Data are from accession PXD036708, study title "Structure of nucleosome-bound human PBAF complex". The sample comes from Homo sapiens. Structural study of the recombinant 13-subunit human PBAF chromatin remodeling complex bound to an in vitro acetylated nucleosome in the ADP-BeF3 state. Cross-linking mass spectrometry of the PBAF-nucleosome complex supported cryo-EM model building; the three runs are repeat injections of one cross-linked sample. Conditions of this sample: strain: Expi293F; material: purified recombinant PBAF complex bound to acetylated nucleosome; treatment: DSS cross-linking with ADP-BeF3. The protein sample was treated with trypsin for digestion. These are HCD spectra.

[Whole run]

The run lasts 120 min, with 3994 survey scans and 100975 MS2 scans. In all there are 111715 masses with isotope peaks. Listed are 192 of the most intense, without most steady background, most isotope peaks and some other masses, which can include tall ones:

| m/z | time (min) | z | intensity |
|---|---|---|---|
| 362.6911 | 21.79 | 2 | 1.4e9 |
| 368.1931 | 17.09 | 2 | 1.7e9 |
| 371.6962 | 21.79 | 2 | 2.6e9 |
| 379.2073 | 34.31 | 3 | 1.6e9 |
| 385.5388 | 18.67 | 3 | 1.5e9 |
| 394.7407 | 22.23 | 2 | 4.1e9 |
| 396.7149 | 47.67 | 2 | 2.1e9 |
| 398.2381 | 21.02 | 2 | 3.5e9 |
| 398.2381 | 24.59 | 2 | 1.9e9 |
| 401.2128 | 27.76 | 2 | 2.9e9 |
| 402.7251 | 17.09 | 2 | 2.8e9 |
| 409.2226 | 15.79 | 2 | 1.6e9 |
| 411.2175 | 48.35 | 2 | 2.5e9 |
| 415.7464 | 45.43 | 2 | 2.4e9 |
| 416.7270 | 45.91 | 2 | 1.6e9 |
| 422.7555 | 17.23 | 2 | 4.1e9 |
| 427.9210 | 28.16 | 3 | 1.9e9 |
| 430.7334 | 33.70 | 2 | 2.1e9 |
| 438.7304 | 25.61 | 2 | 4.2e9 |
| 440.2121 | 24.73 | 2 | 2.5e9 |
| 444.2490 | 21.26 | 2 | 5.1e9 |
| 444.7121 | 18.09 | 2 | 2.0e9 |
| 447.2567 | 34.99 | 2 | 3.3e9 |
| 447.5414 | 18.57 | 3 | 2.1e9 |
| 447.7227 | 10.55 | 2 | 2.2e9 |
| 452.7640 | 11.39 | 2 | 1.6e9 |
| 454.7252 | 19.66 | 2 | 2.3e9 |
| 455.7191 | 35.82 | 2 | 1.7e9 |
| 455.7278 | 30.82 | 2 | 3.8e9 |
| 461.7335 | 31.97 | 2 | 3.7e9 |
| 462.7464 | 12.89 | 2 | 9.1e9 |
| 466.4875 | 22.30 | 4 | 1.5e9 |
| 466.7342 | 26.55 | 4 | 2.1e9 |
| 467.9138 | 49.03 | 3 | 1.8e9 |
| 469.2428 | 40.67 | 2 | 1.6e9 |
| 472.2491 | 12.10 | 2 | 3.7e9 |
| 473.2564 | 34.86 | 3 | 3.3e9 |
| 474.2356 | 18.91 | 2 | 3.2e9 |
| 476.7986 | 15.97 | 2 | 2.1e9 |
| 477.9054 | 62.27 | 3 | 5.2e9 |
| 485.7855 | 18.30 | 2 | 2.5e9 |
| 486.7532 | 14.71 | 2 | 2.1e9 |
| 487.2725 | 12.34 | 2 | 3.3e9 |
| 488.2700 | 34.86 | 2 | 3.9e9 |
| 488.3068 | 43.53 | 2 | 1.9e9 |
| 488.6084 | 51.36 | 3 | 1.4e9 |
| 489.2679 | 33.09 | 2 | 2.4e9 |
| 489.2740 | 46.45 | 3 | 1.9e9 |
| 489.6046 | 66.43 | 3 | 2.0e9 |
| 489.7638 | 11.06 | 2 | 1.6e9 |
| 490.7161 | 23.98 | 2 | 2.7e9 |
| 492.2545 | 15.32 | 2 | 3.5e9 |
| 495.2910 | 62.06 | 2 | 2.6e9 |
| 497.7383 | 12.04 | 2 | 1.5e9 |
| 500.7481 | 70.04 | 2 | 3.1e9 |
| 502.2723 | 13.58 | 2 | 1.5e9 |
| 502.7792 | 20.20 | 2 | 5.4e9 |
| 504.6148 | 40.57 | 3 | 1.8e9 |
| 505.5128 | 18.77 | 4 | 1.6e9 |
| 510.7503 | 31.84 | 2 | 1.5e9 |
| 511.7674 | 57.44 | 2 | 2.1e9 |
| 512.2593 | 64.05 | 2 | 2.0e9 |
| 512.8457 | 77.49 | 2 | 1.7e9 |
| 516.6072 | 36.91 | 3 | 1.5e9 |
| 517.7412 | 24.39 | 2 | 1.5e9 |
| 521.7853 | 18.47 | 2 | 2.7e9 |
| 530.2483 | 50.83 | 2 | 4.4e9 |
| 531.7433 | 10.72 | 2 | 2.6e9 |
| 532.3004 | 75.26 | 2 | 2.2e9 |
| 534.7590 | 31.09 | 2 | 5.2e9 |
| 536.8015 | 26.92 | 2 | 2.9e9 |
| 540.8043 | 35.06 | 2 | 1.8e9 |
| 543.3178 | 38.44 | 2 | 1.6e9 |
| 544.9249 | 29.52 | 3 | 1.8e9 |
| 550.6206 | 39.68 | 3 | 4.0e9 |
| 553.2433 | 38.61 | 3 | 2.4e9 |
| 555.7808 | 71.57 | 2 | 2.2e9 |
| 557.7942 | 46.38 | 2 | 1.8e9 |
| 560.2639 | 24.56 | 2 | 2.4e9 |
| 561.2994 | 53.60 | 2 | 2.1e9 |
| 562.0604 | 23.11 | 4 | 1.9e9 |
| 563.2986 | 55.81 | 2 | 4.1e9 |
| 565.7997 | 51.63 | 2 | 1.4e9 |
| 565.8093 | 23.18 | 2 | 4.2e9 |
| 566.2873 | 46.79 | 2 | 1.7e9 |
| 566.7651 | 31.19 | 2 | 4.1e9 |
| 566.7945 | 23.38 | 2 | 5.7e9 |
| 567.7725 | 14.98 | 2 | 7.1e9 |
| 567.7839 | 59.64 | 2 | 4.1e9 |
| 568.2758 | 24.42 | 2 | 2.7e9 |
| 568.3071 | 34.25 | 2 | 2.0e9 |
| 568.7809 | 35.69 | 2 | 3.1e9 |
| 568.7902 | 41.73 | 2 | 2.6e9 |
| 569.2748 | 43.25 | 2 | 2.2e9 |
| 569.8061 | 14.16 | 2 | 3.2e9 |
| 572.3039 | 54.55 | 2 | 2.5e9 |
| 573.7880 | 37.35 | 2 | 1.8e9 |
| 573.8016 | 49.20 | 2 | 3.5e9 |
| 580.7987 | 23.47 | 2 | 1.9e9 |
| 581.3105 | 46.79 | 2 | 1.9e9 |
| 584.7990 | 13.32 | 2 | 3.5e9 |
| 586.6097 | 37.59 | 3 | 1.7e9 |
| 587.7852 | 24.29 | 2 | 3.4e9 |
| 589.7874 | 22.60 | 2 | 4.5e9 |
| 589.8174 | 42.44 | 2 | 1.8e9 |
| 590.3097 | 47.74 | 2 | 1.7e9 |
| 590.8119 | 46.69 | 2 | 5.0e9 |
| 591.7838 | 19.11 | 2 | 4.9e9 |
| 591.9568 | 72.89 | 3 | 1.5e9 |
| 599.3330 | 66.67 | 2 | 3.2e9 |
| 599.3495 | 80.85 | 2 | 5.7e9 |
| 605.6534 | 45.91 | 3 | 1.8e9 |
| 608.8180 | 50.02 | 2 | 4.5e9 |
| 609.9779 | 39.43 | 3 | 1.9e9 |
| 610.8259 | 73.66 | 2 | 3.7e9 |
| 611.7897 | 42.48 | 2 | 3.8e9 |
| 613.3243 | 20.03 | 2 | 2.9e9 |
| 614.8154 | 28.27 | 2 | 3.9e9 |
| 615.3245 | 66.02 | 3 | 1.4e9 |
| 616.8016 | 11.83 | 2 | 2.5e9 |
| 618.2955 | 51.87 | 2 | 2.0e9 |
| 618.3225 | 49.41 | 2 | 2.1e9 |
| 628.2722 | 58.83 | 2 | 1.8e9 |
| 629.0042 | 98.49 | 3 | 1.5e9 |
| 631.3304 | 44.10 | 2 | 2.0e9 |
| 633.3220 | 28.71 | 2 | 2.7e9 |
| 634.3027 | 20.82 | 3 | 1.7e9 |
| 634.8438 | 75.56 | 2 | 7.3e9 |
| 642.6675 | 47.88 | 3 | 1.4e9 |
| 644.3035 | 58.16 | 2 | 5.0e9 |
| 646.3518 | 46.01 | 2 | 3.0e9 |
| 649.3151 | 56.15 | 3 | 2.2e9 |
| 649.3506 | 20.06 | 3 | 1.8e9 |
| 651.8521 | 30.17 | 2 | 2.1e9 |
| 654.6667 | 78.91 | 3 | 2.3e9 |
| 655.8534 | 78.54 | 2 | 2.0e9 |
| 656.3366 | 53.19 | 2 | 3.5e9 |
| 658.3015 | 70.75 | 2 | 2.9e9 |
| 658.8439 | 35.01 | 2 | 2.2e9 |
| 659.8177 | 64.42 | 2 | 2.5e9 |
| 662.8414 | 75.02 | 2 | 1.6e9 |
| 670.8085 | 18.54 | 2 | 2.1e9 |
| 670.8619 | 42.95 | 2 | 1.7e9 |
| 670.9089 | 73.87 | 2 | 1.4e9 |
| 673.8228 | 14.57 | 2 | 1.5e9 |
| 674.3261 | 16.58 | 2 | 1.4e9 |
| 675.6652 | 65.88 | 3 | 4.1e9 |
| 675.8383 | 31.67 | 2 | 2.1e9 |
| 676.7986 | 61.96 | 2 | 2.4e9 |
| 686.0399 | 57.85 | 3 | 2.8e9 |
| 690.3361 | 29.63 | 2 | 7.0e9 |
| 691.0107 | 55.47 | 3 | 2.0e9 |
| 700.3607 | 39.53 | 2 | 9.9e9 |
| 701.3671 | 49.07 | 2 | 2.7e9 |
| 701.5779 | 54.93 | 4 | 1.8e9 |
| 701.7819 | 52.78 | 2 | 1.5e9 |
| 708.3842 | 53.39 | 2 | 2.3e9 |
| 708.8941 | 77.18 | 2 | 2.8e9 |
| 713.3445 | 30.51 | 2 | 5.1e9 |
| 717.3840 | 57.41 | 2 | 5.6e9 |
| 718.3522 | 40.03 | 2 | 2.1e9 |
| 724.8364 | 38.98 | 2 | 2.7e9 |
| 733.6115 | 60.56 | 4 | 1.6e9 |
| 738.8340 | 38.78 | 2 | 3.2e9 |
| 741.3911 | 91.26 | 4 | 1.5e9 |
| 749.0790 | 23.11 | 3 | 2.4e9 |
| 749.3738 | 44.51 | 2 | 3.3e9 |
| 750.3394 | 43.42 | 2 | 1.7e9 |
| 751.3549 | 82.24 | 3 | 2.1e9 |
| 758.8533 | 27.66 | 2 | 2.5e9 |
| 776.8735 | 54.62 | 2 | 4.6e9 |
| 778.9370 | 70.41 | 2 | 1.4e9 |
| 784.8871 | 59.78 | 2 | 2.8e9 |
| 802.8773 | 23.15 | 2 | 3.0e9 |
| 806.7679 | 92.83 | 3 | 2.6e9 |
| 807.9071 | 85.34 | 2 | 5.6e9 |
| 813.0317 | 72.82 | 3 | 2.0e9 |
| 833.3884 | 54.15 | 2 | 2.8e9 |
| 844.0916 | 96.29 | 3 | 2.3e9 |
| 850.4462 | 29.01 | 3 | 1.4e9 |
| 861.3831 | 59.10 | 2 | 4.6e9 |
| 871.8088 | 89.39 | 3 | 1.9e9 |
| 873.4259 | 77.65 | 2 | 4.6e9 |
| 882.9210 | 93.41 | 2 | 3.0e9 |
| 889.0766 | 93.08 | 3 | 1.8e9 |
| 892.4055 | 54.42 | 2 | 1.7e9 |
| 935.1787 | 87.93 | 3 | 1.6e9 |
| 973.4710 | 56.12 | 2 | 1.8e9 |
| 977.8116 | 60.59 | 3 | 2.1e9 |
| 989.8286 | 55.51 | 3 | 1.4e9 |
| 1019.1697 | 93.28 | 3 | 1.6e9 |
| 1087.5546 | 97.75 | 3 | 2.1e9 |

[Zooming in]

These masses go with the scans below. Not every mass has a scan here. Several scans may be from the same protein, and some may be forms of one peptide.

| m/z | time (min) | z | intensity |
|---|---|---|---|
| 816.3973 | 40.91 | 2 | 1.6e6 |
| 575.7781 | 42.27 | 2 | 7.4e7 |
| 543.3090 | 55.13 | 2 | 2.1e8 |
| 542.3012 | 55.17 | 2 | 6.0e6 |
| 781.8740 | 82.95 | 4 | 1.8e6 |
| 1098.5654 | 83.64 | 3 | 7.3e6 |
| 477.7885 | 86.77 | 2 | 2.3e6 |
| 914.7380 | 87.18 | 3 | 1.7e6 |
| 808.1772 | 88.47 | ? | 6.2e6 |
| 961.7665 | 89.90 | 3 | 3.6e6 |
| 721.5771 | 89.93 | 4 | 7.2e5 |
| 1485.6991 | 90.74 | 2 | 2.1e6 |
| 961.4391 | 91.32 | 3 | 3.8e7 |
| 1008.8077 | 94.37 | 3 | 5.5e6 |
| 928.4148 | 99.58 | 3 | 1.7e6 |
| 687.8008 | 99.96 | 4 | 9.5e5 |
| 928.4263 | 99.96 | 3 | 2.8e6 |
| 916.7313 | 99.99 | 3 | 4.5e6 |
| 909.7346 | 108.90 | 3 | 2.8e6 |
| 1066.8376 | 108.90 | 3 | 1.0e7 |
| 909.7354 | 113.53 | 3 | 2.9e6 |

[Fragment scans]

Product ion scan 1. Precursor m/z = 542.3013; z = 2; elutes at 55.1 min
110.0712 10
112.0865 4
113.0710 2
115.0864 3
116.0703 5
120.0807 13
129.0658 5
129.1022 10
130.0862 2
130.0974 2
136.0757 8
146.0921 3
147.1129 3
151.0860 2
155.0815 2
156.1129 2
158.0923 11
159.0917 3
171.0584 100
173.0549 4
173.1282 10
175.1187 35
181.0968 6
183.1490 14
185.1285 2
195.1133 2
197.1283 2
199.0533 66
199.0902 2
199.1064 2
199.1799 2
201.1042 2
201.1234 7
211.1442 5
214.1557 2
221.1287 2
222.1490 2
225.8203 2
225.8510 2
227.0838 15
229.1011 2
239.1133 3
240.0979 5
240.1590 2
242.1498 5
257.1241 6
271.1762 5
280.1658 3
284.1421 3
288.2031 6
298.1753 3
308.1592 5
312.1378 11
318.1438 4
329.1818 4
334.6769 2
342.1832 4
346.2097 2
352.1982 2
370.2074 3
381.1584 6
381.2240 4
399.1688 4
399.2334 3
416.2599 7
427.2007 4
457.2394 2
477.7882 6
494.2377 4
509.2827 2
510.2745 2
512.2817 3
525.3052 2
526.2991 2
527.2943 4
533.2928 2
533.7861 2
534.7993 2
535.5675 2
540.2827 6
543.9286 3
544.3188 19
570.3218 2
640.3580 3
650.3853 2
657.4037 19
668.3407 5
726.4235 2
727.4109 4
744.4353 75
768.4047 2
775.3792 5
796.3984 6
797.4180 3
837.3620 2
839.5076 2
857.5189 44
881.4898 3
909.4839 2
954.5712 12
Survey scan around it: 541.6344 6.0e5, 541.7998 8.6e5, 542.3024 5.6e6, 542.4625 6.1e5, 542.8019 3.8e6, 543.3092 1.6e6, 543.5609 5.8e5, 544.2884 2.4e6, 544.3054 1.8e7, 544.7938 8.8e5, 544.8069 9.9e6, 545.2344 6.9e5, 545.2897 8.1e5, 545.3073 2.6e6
Ion assignments: no ion series assigned
Match: none found

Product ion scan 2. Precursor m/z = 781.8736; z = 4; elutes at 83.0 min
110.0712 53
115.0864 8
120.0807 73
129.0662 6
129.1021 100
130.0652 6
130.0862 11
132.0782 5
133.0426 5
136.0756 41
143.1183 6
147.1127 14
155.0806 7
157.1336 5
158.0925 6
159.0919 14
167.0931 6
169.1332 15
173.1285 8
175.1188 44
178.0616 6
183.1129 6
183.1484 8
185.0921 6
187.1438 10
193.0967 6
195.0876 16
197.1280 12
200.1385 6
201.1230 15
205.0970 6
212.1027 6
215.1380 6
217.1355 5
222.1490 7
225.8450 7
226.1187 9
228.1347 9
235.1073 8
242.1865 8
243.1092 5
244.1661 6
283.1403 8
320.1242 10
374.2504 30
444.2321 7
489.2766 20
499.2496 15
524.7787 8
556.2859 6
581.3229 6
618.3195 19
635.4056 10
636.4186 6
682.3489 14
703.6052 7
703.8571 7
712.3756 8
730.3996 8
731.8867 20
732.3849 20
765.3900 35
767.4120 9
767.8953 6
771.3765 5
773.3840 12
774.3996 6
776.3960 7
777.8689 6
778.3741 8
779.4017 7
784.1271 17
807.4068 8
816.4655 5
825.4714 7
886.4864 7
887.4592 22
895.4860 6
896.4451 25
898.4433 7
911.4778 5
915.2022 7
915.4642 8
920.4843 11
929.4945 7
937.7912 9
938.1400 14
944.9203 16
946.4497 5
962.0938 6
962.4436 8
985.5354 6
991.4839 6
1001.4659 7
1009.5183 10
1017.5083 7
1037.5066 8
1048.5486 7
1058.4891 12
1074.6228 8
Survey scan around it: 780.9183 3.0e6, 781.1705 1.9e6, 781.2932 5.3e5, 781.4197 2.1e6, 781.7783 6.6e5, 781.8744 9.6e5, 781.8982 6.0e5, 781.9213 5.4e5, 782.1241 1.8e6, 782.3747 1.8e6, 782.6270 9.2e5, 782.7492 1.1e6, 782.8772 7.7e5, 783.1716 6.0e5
Ion assignments:
110.07  imm(H)
120.08  imm(F)
133.04  imm(C(cam))
136.08  imm(Y)
158.09  y1-NH3+
175.12  y1+
242.19  b2+
374.25  y3+
489.28  y4+
618.32  y5+
765.39  y6+
776.40  b6+
807.41  b13++
896.45  y7+
944.92  b15++
1001.47  b16++
1009.52  y8+
1058.49  b17++
Match: LKNQEYETLDHLEC(cam)DLNLMFEN(deam)AKR, probability 98%

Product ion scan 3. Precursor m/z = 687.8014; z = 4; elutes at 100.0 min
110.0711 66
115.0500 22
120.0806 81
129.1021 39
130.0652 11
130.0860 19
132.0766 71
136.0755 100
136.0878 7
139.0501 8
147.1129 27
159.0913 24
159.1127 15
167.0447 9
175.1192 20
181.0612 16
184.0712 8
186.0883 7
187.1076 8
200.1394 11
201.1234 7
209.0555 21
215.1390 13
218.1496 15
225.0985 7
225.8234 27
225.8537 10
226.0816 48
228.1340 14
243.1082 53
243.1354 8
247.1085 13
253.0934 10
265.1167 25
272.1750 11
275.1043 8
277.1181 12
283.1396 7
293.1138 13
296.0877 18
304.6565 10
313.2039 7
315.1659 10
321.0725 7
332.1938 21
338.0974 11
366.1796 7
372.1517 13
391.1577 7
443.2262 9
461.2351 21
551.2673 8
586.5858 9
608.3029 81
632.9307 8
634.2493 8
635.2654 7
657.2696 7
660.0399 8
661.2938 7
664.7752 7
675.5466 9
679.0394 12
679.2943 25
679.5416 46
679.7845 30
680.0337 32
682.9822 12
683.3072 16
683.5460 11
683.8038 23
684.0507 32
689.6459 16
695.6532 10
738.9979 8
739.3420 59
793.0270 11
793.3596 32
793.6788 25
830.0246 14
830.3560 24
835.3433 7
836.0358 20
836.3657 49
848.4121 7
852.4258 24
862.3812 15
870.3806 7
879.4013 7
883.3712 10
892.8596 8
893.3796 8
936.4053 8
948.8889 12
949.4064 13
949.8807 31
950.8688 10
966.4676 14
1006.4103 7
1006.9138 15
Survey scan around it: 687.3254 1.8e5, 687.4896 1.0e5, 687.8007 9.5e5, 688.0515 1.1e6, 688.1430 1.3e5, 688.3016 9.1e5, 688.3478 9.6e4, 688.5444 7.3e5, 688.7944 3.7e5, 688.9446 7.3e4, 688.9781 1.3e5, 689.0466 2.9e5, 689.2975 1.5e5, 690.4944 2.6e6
Ion assignments:
110.07  imm(H)
120.08  imm(F)
129.10  y1-H2O+
130.09  y1-NH3+
136.08  imm(Y)
147.11  y1+
186.09  int(NA)
200.14  y2-H2O+
201.12  y2-NH3+
215.14  int(TL)
218.15  y2+
225.10  b2-H2O+
226.08  b2-NH3+
228.13  int(LN)
243.11  b2+
243.14  int(LE)
265.12  int(EY-CO)
275.10  int(EY-H2O)
277.12  int(FE)
293.11  int(EY)
304.66  y5++
315.17  y3-NH3+
332.19  y3+
372.15  b3+
443.23  y4-H2O+
461.24  y4+
608.30  y5+
683.31  prec-H2O++++
683.55  prec-NH3++++
695.65  y17+++
739.34  y6+
793.03  y19+++
836.04  y20+++
836.37  y20+++ 13C
852.43  y7+
948.89  b15++
966.47  y8+
Match: NQEYETLDHLEC(cam)DLNLMFENAK with a sodium ion in place of a proton (+21.982 Da) (unlocalised), probability 90%

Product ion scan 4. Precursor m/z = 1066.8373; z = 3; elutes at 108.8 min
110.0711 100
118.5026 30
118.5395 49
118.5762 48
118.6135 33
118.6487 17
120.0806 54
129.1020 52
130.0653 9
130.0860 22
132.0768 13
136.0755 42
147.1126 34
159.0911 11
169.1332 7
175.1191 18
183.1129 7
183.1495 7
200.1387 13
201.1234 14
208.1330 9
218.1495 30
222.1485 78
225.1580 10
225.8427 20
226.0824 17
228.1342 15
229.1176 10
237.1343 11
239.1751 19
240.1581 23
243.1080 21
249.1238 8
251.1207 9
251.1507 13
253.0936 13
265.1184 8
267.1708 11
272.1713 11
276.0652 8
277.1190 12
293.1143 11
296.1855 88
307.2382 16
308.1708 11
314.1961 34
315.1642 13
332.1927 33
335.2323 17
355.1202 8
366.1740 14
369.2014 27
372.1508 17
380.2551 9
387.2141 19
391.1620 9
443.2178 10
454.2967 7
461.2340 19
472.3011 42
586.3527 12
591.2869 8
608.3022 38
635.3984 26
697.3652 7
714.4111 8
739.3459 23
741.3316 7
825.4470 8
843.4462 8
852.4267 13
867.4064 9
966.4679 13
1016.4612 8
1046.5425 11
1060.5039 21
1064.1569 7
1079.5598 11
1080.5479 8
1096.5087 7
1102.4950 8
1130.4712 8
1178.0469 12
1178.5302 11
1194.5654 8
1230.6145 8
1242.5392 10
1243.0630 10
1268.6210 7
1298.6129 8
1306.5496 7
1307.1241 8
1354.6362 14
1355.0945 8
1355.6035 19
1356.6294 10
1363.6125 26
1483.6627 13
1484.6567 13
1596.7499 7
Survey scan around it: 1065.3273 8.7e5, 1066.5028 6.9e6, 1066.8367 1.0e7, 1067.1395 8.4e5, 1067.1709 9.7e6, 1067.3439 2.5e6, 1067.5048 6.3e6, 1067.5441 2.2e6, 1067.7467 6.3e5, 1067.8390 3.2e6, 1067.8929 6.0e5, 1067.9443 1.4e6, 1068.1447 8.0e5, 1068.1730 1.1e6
Ion assignments:
110.07  imm(H)
120.08  imm(F)
129.10  y1-H2O+
130.09  y1-NH3+
136.08  imm(Y)
147.11  y1+
200.14  y2-H2O+
201.12  y2-NH3+
218.15  y2+
315.16  y3-NH3+
332.19  y3+
366.17  int(LDH)
391.16  int(FEN)
443.22  y4-H2O+
454.30  b4-NH3+
461.23  y4+
586.35  b5+
591.29  y5-NH3+
608.30  y5+
714.41  b6+
739.35  y6+
825.45  b7-H2O+
843.45  b7+
852.43  y7+
867.41  y14++
966.47  y8+
1060.50  prec-H2O+++
1079.56  y9+
1096.51  y18++
1178.05  y19++
1194.57  y10+
1242.54  y20++
1354.64  y11+
1355.09  y22-H2O++
1355.60  y22-NH3++
1483.66  y12+
1484.66  y12+ 13C
1596.75  y13+
Match: TKLKN(deam)QEYETLDHLEC(cam)DLNLMFENAK as its M+1 isotope, probability 85%

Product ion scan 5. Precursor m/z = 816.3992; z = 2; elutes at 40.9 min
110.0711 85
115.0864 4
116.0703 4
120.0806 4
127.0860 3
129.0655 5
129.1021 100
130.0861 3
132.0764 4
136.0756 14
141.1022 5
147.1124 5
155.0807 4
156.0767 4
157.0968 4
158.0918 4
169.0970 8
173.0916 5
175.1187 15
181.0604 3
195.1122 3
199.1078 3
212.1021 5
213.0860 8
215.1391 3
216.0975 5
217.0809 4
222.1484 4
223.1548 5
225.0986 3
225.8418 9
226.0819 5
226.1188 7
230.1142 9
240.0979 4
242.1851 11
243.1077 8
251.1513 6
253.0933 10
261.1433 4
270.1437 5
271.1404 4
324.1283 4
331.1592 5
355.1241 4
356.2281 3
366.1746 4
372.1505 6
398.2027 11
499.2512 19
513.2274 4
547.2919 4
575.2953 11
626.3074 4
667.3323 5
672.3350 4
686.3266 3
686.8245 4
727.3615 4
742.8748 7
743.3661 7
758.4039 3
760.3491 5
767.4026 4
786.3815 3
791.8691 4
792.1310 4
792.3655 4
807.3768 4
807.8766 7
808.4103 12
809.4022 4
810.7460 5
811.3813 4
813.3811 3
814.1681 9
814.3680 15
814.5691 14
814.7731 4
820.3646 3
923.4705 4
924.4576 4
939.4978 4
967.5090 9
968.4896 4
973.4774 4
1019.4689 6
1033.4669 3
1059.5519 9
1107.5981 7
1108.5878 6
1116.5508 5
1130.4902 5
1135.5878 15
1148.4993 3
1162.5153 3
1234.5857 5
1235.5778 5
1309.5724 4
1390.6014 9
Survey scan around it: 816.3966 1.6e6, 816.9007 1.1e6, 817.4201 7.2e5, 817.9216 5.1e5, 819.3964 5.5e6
Ion assignments:
110.07  imm(H)
136.08  imm(Y)
242.19  b2+
261.14  y2+
356.23  b3+
366.17  int(LDH)
372.15  int(NQE)
398.20  y3+
513.23  y4+
626.31  y5+
686.33  b11++
686.82  b11++ 13C
727.36  y6+
742.87  b12++
807.38  prec-H2O++
807.88  prec-NH3++
1019.47  y8+
1130.49  y9-H2O+
1148.50  y9+
1234.59  b10+
1390.60  y11+
Match: LKNQEYETLDHLE, probability 95%

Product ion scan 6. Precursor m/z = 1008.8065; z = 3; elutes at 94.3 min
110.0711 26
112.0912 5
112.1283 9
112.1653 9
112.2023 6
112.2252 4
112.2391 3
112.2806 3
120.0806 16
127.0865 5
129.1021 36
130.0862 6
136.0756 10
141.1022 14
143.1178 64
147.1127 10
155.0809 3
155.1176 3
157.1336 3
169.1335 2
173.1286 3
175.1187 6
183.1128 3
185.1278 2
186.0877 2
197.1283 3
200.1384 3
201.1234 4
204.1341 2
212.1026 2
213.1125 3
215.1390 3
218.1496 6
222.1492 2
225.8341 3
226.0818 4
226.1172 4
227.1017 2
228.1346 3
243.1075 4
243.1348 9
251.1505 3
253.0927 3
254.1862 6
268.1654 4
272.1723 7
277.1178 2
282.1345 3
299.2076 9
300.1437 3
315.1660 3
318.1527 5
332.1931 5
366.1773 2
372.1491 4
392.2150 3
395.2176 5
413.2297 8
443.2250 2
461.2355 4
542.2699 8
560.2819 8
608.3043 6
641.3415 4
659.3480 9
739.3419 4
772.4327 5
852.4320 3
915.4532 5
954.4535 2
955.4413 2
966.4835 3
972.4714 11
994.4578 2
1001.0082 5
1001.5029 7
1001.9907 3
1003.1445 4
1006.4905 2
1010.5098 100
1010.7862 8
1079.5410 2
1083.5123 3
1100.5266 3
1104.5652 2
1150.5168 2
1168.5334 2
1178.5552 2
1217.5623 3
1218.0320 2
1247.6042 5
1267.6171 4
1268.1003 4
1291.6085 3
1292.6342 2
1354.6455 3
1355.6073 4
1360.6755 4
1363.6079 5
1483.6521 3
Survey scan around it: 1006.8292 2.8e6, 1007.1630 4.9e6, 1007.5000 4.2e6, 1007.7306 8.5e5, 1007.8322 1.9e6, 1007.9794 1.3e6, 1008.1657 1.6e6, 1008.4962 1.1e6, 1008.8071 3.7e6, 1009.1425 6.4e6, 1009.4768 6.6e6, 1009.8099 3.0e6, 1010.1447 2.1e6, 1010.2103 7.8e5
Ion assignments:
110.07  imm(H)
120.08  imm(F)
129.10  y1-H2O+
130.09  y1-NH3+
136.08  imm(Y)
141.10  b2-H2O++
147.11  y1+
200.14  y2-H2O+
201.12  y2-NH3+
218.15  y2+
299.21  b2+
315.17  y3-NH3+
332.19  y3+
366.18  int(LDH)
372.15  int(NQE)
443.23  y4-H2O+
461.24  y4+
608.30  y5+
739.34  y6+
852.43  y7+
1291.61  b10+
1363.61  y22++
1483.65  y12+
Match: LK(cam)NQEYETLDHLEC(cam)DLNLMFENAK, probability 45% or (cam)-LKNQEYETLDHLEC(cam)DLNLMFENAK, probability 30%
These differ only in where the modification sits.

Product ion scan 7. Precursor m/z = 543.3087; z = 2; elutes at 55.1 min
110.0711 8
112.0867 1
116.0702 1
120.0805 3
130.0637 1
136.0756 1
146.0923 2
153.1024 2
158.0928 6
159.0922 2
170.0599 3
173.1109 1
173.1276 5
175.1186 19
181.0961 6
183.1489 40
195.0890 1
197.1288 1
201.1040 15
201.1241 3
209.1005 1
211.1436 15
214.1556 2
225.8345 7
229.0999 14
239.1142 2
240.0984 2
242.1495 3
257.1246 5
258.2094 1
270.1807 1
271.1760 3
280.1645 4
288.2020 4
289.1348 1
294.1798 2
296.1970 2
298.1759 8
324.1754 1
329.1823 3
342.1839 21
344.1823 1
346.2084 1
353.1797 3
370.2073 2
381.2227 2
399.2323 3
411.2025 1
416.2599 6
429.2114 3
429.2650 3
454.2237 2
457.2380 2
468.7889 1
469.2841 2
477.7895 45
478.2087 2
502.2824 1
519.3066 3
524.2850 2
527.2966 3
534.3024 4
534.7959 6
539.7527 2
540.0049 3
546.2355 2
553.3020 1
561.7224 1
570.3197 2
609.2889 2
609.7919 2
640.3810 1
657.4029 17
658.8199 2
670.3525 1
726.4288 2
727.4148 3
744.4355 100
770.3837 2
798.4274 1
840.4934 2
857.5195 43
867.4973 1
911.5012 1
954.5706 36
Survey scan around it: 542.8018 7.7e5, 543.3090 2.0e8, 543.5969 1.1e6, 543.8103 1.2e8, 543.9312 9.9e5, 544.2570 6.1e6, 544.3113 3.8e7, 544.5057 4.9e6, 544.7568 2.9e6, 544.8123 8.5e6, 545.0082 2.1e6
Ion assignments:
112.09  imm(R-NH3)
158.09  y1-NH3+
173.13  int(IS-CO)
175.12  y1+
183.15  int(PI-CO)
201.10  a2+
201.12  int(IS)
211.14  int(PI)
214.16  int(LQ-CO)
229.10  b2+
242.15  int(LQ)
257.12  int(QQ)
271.18  y2-NH3+
280.16  int(PIS-H2O)
288.20  y2+
298.18  int(PIS)
324.18  b3-H2O+
329.18  int(SLQ)
342.18  b3+
370.21  int(LQQ)
399.23  y3-NH3+
411.20  b4-H2O+
416.26  y3+
429.21  b4+
429.27  y7++
457.24  int(SLQQ)
468.79  y8-H2O++
477.79  y8++
524.29  b5-H2O+
527.30  y4-NH3+
534.30  prec-H2O++
534.80  prec-NH3++
640.38  y5-NH3+
657.40  y5+
670.35  b6+
726.43  y6-H2O+
727.41  y6-NH3+
744.44  y6+
840.49  y7-NH3+
857.52  y7+
911.50  b8+
954.57  y8+
Match: MPISLQQIR, probability 99%

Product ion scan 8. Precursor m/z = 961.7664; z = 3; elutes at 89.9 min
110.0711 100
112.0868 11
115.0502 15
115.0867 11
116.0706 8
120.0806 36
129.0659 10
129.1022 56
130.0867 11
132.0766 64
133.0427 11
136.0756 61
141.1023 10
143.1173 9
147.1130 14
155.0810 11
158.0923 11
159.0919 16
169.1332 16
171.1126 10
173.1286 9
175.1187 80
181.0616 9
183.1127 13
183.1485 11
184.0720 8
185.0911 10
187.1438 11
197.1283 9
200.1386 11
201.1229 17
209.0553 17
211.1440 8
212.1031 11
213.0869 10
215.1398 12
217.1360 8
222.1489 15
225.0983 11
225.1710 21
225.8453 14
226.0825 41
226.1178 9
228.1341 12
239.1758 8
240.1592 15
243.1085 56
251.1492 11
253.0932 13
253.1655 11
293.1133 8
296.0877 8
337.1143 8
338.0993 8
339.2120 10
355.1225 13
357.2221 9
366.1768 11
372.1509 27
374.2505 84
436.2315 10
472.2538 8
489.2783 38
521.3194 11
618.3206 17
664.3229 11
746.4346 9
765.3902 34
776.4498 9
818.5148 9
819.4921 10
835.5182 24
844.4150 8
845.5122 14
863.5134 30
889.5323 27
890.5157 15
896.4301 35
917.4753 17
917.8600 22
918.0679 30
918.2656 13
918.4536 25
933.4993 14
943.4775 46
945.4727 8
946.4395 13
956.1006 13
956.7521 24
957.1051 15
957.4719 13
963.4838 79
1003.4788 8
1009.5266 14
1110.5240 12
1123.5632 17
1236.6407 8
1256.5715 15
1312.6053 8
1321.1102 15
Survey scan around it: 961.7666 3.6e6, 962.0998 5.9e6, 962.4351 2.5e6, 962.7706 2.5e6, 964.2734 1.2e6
Against scan 2, the neutral mass is about 241.19 Da lighter. Shared peaks include scan 2's y1+, y3+, y4+, y5+, y6+ and y7+.
Ion assignments:
110.07  imm(H)
112.09  imm(R-NH3)
120.08  imm(F)
133.04  imm(C(cam))
136.08  imm(Y)
158.09  y1-NH3+
175.12  y1+
187.14  int(TL-CO)
197.13  int(TL-H2O)
200.14  int(AK)
215.14  int(TL)
225.10  b2-H2O+
226.08  b2-NH3+
228.13  int(LN)
243.11  b2+
251.15  int(HL)
253.09  int(DH)
293.11  int(EY)
355.12  b3-NH3+
357.22  y3-NH3+
366.18  int(LDH)
372.15  b3+
374.25  y3+
472.25  y4-NH3+
489.28  y4+
618.32  y5+
765.39  y6+
896.43  y7+
956.10  prec-NH3+++
1110.52  y18++
1123.56  y9+
1236.64  y10+
1256.57  y20++
1321.11  y21++
Match: NQEYETLDHLEC(cam)DLNLMFEN(deam)AKR, probability 99%

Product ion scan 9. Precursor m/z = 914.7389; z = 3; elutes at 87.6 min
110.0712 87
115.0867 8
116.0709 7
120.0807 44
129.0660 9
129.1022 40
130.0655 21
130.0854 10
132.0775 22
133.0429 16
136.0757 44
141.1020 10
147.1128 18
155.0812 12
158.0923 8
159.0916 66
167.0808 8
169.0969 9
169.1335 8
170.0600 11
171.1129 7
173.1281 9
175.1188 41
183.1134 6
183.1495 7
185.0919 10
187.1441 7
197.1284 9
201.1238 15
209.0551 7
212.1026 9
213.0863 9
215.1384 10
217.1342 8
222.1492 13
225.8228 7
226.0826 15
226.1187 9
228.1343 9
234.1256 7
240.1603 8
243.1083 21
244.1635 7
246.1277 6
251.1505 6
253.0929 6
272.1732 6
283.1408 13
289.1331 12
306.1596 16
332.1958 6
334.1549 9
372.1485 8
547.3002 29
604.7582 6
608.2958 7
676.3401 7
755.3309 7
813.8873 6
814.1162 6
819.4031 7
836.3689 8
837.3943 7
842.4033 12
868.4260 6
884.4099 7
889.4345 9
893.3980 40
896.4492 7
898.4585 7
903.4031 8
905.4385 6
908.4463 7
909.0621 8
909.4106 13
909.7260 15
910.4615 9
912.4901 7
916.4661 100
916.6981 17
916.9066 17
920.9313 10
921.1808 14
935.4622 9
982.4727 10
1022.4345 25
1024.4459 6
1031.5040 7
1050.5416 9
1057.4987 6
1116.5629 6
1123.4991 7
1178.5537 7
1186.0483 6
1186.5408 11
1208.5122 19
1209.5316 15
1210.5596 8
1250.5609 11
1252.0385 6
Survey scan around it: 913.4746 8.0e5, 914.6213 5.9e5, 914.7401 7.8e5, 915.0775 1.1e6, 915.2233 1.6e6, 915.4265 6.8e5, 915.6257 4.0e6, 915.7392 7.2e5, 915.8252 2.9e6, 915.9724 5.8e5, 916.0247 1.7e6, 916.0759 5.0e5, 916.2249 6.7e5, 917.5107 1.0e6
Relative to scan 3, the neutral mass is about 5.98 Da lighter. Recurring here: scan 3's b2+, b3+, y1+, y3+ and y5+.
Ion assignments:
110.07  imm(H)
120.08  imm(F)
129.10  y1-H2O+
130.09  y1-NH3+
133.04  imm(C(cam))
136.08  imm(Y)
147.11  y1+
201.12  y2-NH3+
226.08  b2-NH3+
243.11  b2+
332.20  y3+
372.15  b3+
608.30  y5+
755.33  y6+
868.43  y7+
909.06  prec-NH3+++
982.47  y8+
1186.05  y19++
1186.54  y19++ 13C
1210.56  y10+
1250.56  y20++
Match: NQEYETLDHLEC(cam)DLNLM(ox)FENAK, probability 90%

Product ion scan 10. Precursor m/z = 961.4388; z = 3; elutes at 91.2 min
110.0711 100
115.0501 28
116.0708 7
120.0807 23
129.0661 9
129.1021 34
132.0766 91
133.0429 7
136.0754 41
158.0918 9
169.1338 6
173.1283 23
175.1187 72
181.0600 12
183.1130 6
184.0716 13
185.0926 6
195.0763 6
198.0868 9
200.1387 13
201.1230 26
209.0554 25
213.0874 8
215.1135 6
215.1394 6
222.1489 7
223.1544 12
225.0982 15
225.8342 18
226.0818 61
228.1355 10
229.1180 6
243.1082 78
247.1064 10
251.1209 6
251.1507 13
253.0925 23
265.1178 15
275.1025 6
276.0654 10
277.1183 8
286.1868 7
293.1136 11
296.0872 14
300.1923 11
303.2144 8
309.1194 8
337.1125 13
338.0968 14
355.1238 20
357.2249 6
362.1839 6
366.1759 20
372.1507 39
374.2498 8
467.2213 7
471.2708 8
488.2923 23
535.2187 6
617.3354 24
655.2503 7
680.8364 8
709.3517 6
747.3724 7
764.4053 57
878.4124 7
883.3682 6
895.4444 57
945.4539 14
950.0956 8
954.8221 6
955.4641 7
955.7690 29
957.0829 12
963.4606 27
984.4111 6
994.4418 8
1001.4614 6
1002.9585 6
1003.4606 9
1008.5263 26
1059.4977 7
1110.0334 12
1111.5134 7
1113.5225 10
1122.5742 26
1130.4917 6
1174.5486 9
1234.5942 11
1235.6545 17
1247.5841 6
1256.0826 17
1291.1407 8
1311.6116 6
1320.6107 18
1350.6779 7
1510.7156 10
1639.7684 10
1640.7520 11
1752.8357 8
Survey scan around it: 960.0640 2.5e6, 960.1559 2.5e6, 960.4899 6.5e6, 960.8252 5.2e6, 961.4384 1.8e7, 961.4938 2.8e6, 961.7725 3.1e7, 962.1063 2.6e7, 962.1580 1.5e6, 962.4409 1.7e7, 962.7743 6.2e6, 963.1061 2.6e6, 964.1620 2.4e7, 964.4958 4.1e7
Against scan 8, this peptide measures about 0.98 Da lighter. Recurring here: scan 8's b2+, b3+, y1+ and y3+. Shifted by that mass: that scan's y4+ to 488.29, y5+ to 617.34, y6+ to 764.41, y7+ to 895.44, y9+ to 1122.57.
Ion assignments:
110.07  imm(H)
120.08  imm(F)
133.04  imm(C(cam))
136.08  imm(Y)
158.09  y1-NH3+
175.12  y1+
200.14  int(AK)
201.12  int(LD-CO)
215.11  a2+
215.14  int(TL)
223.15  int(HL-CO)
225.10  b2-H2O+
226.08  b2-NH3+
228.14  int(LN)
229.12  int(LD)
243.11  b2+
251.15  int(HL)
253.09  int(DH)
265.12  int(EY-CO)
275.10  int(EY-H2O)
276.07  int(C(cam)D)
277.12  int(FE)
286.19  y2-NH3+
293.11  int(EY)
303.21  y2+
355.12  b3-NH3+
357.22  y3-NH3+
366.18  int(LDH)
372.15  b3+
374.25  y3+
467.22  int(TLDH)
471.27  y4-NH3+
488.29  y4+
535.22  b4+
617.34  y5+
747.37  y6-NH3+
764.41  y6+
878.41  y7-NH3+
895.44  y7+
945.45  y15++
955.77  prec-NH3+++
994.44  b16++
1002.96  y16++
1003.46  y16++ 13C
1008.53  y8+
1059.50  y17++
1110.03  y18++
1122.57  y9+
1174.55  y19++
1235.65  y10+
1247.58  y20-NH3++
1256.08  y20++
1311.61  y21-H2O++
1320.61  y21++
1350.68  y11+
1510.72  y12+
1639.77  y13+
1752.84  y14+
Match: NQEYETLDHLEC(cam)DLNLMFENAKR, probability 99%

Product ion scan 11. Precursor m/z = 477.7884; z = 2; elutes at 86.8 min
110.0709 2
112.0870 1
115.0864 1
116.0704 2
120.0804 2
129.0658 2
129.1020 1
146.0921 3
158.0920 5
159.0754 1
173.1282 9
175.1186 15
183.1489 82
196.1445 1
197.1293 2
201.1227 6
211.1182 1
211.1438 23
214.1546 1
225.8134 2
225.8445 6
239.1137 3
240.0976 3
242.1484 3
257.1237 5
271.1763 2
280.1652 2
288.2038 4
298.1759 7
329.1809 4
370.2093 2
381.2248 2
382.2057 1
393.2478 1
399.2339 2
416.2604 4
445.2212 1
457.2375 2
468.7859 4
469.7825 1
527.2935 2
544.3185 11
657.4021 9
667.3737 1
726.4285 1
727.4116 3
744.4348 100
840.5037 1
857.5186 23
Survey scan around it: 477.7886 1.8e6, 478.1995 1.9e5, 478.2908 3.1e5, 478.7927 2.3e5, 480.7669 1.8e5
Relative to scan 7, this peptide measures about 131.04 Da lighter. The peaks in common include scan 7's y1+, y2+, y3+, y5+, y6+ and y7+. Moved by the same mass: scan 7's b3+ to 211.14 (b2+ here), b4+ to 298.18 (b3+ here).
Ion assignments:
112.09  imm(R-NH3)
158.09  y1-NH3+
173.13  int(IS-CO)
175.12  y1+
183.15  a2+
201.12  int(IS)
211.14  b2+
214.15  int(LQ-CO)
242.15  int(LQ)
257.12  int(QQ)
271.18  y2-NH3+
280.17  b3-H2O+
288.20  y2+
298.18  b3+
329.18  int(SLQ)
370.21  int(LQQ)
393.25  b4-H2O+
399.23  y3-NH3+
416.26  y3+
457.24  int(SLQQ)
468.79  prec-H2O++
527.29  y4-NH3+
544.32  y4+
657.40  y5+
667.37  b6+
726.43  y6-H2O+
727.41  y6-NH3+
744.43  y6+
857.52  y7+
Match: PISLQQIR, probability 99%

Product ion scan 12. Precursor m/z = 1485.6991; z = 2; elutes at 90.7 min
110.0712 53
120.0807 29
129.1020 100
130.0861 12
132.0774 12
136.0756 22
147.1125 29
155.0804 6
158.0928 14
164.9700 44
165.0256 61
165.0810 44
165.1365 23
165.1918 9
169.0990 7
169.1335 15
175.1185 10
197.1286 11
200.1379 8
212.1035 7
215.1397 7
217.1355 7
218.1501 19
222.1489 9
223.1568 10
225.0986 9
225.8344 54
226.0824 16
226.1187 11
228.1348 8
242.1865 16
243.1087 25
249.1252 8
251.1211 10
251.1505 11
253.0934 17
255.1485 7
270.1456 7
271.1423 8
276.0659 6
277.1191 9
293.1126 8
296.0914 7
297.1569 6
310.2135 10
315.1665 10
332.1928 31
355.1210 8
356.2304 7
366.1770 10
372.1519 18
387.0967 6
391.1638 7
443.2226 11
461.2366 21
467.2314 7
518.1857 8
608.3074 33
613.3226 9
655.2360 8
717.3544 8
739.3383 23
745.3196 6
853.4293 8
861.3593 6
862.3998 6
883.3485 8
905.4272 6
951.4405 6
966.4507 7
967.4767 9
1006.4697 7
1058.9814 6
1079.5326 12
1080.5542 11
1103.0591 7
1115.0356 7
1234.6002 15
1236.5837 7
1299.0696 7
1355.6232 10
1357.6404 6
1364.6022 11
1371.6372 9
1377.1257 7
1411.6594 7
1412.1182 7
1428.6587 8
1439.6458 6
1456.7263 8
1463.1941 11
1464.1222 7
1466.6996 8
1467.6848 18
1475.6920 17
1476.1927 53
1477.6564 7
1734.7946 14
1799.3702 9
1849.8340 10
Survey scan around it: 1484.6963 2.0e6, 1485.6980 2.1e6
Ion assignments:
110.07  imm(H)
120.08  imm(F)
129.10  y1-H2O+
130.09  y1-NH3+
136.08  imm(Y)
147.11  y1+
200.14  y2-H2O+
218.15  y2+
242.19  b2+
315.17  y3-NH3+
332.19  y3+
356.23  b3+
366.18  int(LDH)
372.15  int(NQE)
391.16  int(FEN)
443.22  y4-H2O+
461.24  y4+
608.31  y5+
613.32  b5+
739.34  y6+
905.43  b7+
1006.47  b8+
1058.98  b17++
1080.55  y9+
1234.60  b10+
1355.62  y11+
1371.64  b11+
1411.66  b23++
1466.70  b12-H2O+
1467.68  b12-NH3+
1475.69  prec-H2O++
1476.19  prec-NH3++
1734.79  y14+
1849.83  y15+
Match: LKNQEYETLDHLEC(cam)DLN(deam)LMFENAK as its M+2 isotope, probability 60% or LKNQEYETLDHLEC(cam)DLNLMFENAK as its M+3 isotope, probability 30%
A deamidated peptide is hard to tell from a heavier isotope of the unmodified one.

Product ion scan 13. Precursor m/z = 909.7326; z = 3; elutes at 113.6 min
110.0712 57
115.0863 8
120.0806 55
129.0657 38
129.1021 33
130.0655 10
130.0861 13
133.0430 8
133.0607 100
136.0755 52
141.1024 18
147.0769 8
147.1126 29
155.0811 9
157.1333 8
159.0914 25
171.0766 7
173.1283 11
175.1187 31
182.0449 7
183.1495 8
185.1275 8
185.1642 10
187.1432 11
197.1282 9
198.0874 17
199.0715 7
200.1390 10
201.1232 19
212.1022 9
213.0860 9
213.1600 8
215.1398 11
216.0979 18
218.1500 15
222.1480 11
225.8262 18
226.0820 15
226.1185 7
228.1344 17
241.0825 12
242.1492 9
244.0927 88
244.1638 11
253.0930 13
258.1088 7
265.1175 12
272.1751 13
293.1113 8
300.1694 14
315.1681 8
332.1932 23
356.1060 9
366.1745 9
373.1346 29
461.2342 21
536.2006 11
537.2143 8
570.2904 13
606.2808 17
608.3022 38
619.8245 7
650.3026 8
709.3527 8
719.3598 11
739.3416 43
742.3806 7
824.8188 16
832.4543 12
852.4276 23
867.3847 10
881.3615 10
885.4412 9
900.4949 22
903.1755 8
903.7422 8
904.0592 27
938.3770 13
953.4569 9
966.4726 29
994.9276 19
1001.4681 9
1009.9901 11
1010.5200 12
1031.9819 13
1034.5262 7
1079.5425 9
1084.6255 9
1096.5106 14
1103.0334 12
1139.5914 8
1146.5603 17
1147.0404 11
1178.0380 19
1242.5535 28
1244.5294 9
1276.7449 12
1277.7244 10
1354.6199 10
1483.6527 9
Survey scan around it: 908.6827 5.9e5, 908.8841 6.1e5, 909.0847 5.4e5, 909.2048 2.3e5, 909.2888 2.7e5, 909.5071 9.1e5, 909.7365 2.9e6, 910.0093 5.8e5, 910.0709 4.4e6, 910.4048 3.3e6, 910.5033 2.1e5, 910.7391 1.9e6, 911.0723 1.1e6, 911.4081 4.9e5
Relative to scan 9, this peptide measures about 15.02 Da lighter. The peaks in common include scan 9's y1+, y3+ and y5+.
Ion assignments:
110.07  imm(H)
120.08  imm(F)
129.10  y1-H2O+
130.09  y1-NH3+
133.04  imm(C(cam))
136.08  imm(Y)
147.11  y1+
187.14  int(TL-CO)
197.13  int(TL-H2O)
200.14  y2-H2O+
201.12  y2-NH3+
215.14  int(TL)
216.10  a2+
218.15  y2+
226.08  b2-H2O+
228.13  int(LN)
244.09  b2+
253.09  int(DH)
258.11  int(QE)
265.12  int(EY-CO)
293.11  int(EY)
315.17  y3-NH3+
332.19  y3+
356.11  b3-NH3+
366.17  int(LDH)
373.13  b3+
461.23  y4+
536.20  b4+
608.30  y5+
739.34  y6+
824.82  b13++
852.43  y7+
881.36  b14++
903.74  prec-H2O+++
904.06  prec-NH3+++
938.38  b15++
966.47  y8+
994.93  b16++
1031.98  y17++
1079.54  y9+
1096.51  y18++
1178.04  y19++
1242.55  y20++
1244.53  b10+
1354.62  y11+
1483.65  y12+
Match: N(deam)QEYETLDHLEC(cam)DLNLMFENAK, probability 90% or NQ(deam)EYETLDHLEC(cam)DLNLMFENAK, probability 10%
These differ only in where the modification sits.

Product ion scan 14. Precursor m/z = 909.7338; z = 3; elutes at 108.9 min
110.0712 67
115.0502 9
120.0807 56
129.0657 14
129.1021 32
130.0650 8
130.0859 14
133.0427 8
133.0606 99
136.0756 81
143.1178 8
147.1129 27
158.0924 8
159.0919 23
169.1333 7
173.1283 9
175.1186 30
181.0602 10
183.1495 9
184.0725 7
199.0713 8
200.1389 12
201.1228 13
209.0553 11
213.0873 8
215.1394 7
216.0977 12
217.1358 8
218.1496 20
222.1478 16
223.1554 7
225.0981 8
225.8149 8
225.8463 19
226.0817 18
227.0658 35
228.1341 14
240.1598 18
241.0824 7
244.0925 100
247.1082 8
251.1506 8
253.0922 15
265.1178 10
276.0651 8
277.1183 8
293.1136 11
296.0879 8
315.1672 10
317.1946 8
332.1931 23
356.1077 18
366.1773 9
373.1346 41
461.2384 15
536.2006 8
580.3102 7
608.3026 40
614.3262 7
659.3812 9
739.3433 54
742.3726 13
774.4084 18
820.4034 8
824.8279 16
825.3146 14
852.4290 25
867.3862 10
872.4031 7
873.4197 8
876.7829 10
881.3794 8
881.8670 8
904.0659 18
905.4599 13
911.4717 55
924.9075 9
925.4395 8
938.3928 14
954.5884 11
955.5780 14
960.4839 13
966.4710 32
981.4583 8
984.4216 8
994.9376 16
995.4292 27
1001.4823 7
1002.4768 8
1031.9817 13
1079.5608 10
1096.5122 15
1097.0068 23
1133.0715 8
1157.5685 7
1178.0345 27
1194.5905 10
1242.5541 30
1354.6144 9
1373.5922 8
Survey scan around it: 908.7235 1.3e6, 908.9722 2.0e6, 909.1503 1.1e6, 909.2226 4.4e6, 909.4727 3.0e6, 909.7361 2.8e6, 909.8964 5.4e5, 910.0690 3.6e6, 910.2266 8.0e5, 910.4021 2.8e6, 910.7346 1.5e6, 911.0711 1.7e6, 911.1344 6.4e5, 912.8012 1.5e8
The same precursor as scan 13, but 5 min earlier. Shared peaks include scan 13's y7+, y8+, y9+, y11+, y17++, y18++, y19++ and y20++.
Ion assignments:
110.07  imm(H)
120.08  imm(F)
129.10  y1-H2O+
130.09  y1-NH3+
133.04  imm(C(cam))
136.08  imm(Y)
147.11  y1+
200.14  y2-H2O+
201.12  y2-NH3+
215.14  int(TL)
216.10  a2+
218.15  y2+
223.16  int(HL-CO)
225.10  int(DH-CO)
226.08  b2-H2O+
227.07  b2-NH3+
228.13  int(LN)
244.09  b2+
251.15  int(HL)
253.09  int(DH)
265.12  int(EY-CO)
276.07  int(C(cam)D)
277.12  int(FE)
293.11  int(EY)
315.17  y3-NH3+
332.19  y3+
356.11  b3-NH3+
366.18  int(LDH)
373.13  b3+
461.24  y4+
536.20  b4+
608.30  y5+
739.34  y6+
824.83  b13++
852.43  y7+
881.38  b14++
904.07  prec-NH3+++
924.91  y15++
938.39  b15++
966.47  y8+
981.46  y16++
994.94  b16++
1031.98  y17++
1079.56  y9+
1096.51  y18++
1097.01  y18++ 13C
1178.03  y19++
1194.59  y10+
1242.55  y20++
1354.61  y11+
1373.59  b11+
Match: N(deam)QEYETLDHLEC(cam)DLNLMFENAK, probability 90% or NQ(deam)EYETLDHLEC(cam)DLNLMFENAK, probability 10%
These differ only in where the modification sits.

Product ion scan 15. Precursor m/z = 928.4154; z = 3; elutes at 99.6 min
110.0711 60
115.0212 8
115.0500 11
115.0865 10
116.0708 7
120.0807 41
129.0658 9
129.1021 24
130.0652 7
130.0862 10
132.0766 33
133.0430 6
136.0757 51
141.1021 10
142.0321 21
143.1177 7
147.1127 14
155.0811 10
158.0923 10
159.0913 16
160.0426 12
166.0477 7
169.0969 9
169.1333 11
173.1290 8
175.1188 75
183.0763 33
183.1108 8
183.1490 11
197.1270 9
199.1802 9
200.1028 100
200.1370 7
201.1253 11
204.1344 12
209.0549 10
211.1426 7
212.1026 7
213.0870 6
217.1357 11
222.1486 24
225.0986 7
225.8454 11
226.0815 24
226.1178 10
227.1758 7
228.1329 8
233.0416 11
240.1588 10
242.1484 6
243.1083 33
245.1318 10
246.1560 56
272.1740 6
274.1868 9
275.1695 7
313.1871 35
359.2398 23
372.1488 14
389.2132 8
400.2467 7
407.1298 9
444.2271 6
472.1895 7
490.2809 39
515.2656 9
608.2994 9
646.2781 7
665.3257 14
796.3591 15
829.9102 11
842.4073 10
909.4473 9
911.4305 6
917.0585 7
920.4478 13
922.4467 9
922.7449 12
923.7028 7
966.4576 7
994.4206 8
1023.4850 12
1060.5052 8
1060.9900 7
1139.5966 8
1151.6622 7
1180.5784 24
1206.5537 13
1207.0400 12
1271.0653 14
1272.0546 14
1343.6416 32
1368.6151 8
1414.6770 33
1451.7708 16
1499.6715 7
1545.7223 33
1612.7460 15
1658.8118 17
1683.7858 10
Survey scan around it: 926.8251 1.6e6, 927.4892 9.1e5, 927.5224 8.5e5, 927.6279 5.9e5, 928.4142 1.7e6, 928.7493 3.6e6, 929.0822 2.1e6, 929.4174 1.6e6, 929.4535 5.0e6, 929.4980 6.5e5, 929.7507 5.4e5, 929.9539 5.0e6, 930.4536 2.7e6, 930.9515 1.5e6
Ion assignments: no ion series assigned
Match: not identified

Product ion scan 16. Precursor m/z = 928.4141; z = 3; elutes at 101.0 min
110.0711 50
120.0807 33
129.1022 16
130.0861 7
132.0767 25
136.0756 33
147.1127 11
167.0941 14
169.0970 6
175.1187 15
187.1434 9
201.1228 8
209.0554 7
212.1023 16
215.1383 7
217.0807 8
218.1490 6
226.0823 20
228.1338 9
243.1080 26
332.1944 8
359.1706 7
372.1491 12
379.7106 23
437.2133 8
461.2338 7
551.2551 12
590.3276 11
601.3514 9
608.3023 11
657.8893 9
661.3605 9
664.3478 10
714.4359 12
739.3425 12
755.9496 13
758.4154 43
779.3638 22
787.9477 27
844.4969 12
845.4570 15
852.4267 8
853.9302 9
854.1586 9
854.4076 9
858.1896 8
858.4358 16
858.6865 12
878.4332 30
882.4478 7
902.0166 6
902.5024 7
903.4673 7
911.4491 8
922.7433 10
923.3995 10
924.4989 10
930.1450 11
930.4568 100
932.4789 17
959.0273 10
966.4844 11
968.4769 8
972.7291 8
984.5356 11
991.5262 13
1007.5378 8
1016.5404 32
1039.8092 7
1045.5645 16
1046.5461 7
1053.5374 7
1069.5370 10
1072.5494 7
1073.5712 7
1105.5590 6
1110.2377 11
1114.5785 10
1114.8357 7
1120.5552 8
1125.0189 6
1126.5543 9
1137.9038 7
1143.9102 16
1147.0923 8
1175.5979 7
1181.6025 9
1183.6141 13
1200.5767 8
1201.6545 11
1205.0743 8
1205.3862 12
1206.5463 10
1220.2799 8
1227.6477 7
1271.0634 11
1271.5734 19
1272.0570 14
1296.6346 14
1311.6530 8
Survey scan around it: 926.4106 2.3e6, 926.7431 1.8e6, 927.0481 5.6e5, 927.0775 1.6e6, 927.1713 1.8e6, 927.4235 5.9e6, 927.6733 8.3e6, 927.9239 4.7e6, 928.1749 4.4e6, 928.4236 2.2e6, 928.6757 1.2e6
Ion assignments:
110.07  imm(H)
120.08  imm(F)
129.10  y1-H2O+
130.09  y1-NH3+
136.08  imm(Y)
147.11  y1+
201.12  y2-NH3+
218.15  y2+
226.08  b2-NH3+
243.11  b2+
332.19  y3+
372.15  b3+
437.21  int(H(cam)LE)
461.23  y4+
608.30  y5+
739.34  y6+
852.43  y7+
922.74  prec-NH3+++
1125.02  y18++
1206.55  y19++
1271.06  y20++
1271.57  y20++ 13C
Match: NQEYETLDH(cam)LEC(cam)DLNLMFENAK, probability 30% or NQEYETLDHLEC(cam)D(cam)LNLMFENAK, probability 15% or NQEYETLDHLE(cam)C(cam)DLNLMFENAK, probability 10% or NQEYE(cam)TLDHLEC(cam)DLNLMFENAK, probability 10%
These differ only in where the modification sits.

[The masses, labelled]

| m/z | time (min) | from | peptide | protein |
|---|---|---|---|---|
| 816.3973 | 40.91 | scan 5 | LKNQEYETLDHLE | PBRM1 |
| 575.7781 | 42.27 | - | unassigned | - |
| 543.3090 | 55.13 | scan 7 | MPISLQQIR | PBRM1 |
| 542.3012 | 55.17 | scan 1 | unassigned | - |
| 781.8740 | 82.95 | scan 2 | LKNQEYETLDHLEC(cam)DLNLMFEN(deam)AKR | PBRM1 |
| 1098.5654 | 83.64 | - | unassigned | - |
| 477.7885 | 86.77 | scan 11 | PISLQQIR | PBRM1 |
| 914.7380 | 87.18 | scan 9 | NQEYETLDHLEC(cam)DLNLM(ox)FENAK | PBRM1 |
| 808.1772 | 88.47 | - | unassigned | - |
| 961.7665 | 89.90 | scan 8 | NQEYETLDHLEC(cam)DLNLMFEN(deam)AKR | PBRM1 |
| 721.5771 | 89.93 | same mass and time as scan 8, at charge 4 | NQEYETLDHLEC(cam)DLNLMFEN(deam)AKR | PBRM1 |
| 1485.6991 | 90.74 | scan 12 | LKNQEYETLDHLEC(cam)DLN(deam)LMFENAK as its M+2 isotope (uncertain) | PBRM1 |
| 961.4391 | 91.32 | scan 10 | NQEYETLDHLEC(cam)DLNLMFENAKR | PBRM1 |
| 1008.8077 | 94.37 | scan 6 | LK(cam)NQEYETLDHLEC(cam)DLNLMFENAK (only a guess) | PBRM1, if the peptide is right |
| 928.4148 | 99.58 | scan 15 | unassigned | - |
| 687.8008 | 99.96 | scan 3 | NQEYETLDHLEC(cam)DLNLMFENAK and a sodium ion in place of a proton (+21.982 Da), position not fixed by the fragments | PBRM1 |
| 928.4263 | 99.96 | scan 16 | NQEYETLDH(cam)LEC(cam)DLNLMFENAK (only a guess) | PBRM1, if the peptide is right |
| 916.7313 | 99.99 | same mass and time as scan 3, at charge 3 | NQEYETLDHLEC(cam)DLNLMFENAK + a sodium ion in place of a proton (+21.982 Da) (site open) | PBRM1 |
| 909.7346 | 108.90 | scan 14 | N(deam)QEYETLDHLEC(cam)DLNLMFENAK (site uncertain) | PBRM1 |
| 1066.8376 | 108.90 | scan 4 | TKLKN(deam)QEYETLDHLEC(cam)DLNLMFENAK as its M+1 isotope | PBRM1 |
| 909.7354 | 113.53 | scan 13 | N(deam)QEYETLDHLEC(cam)DLNLMFENAK (site uncertain) | PBRM1 |

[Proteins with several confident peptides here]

- Scans 2, 3, 4, 5, 7, 8, 9, 10, 11, 12, 13 and 14: 8 peptides of Protein polybromo-1 (PBRM1, Q86U86). These scans cover residues 426-461 of its 1689 residues. Scans 6 and 16 may belong here too.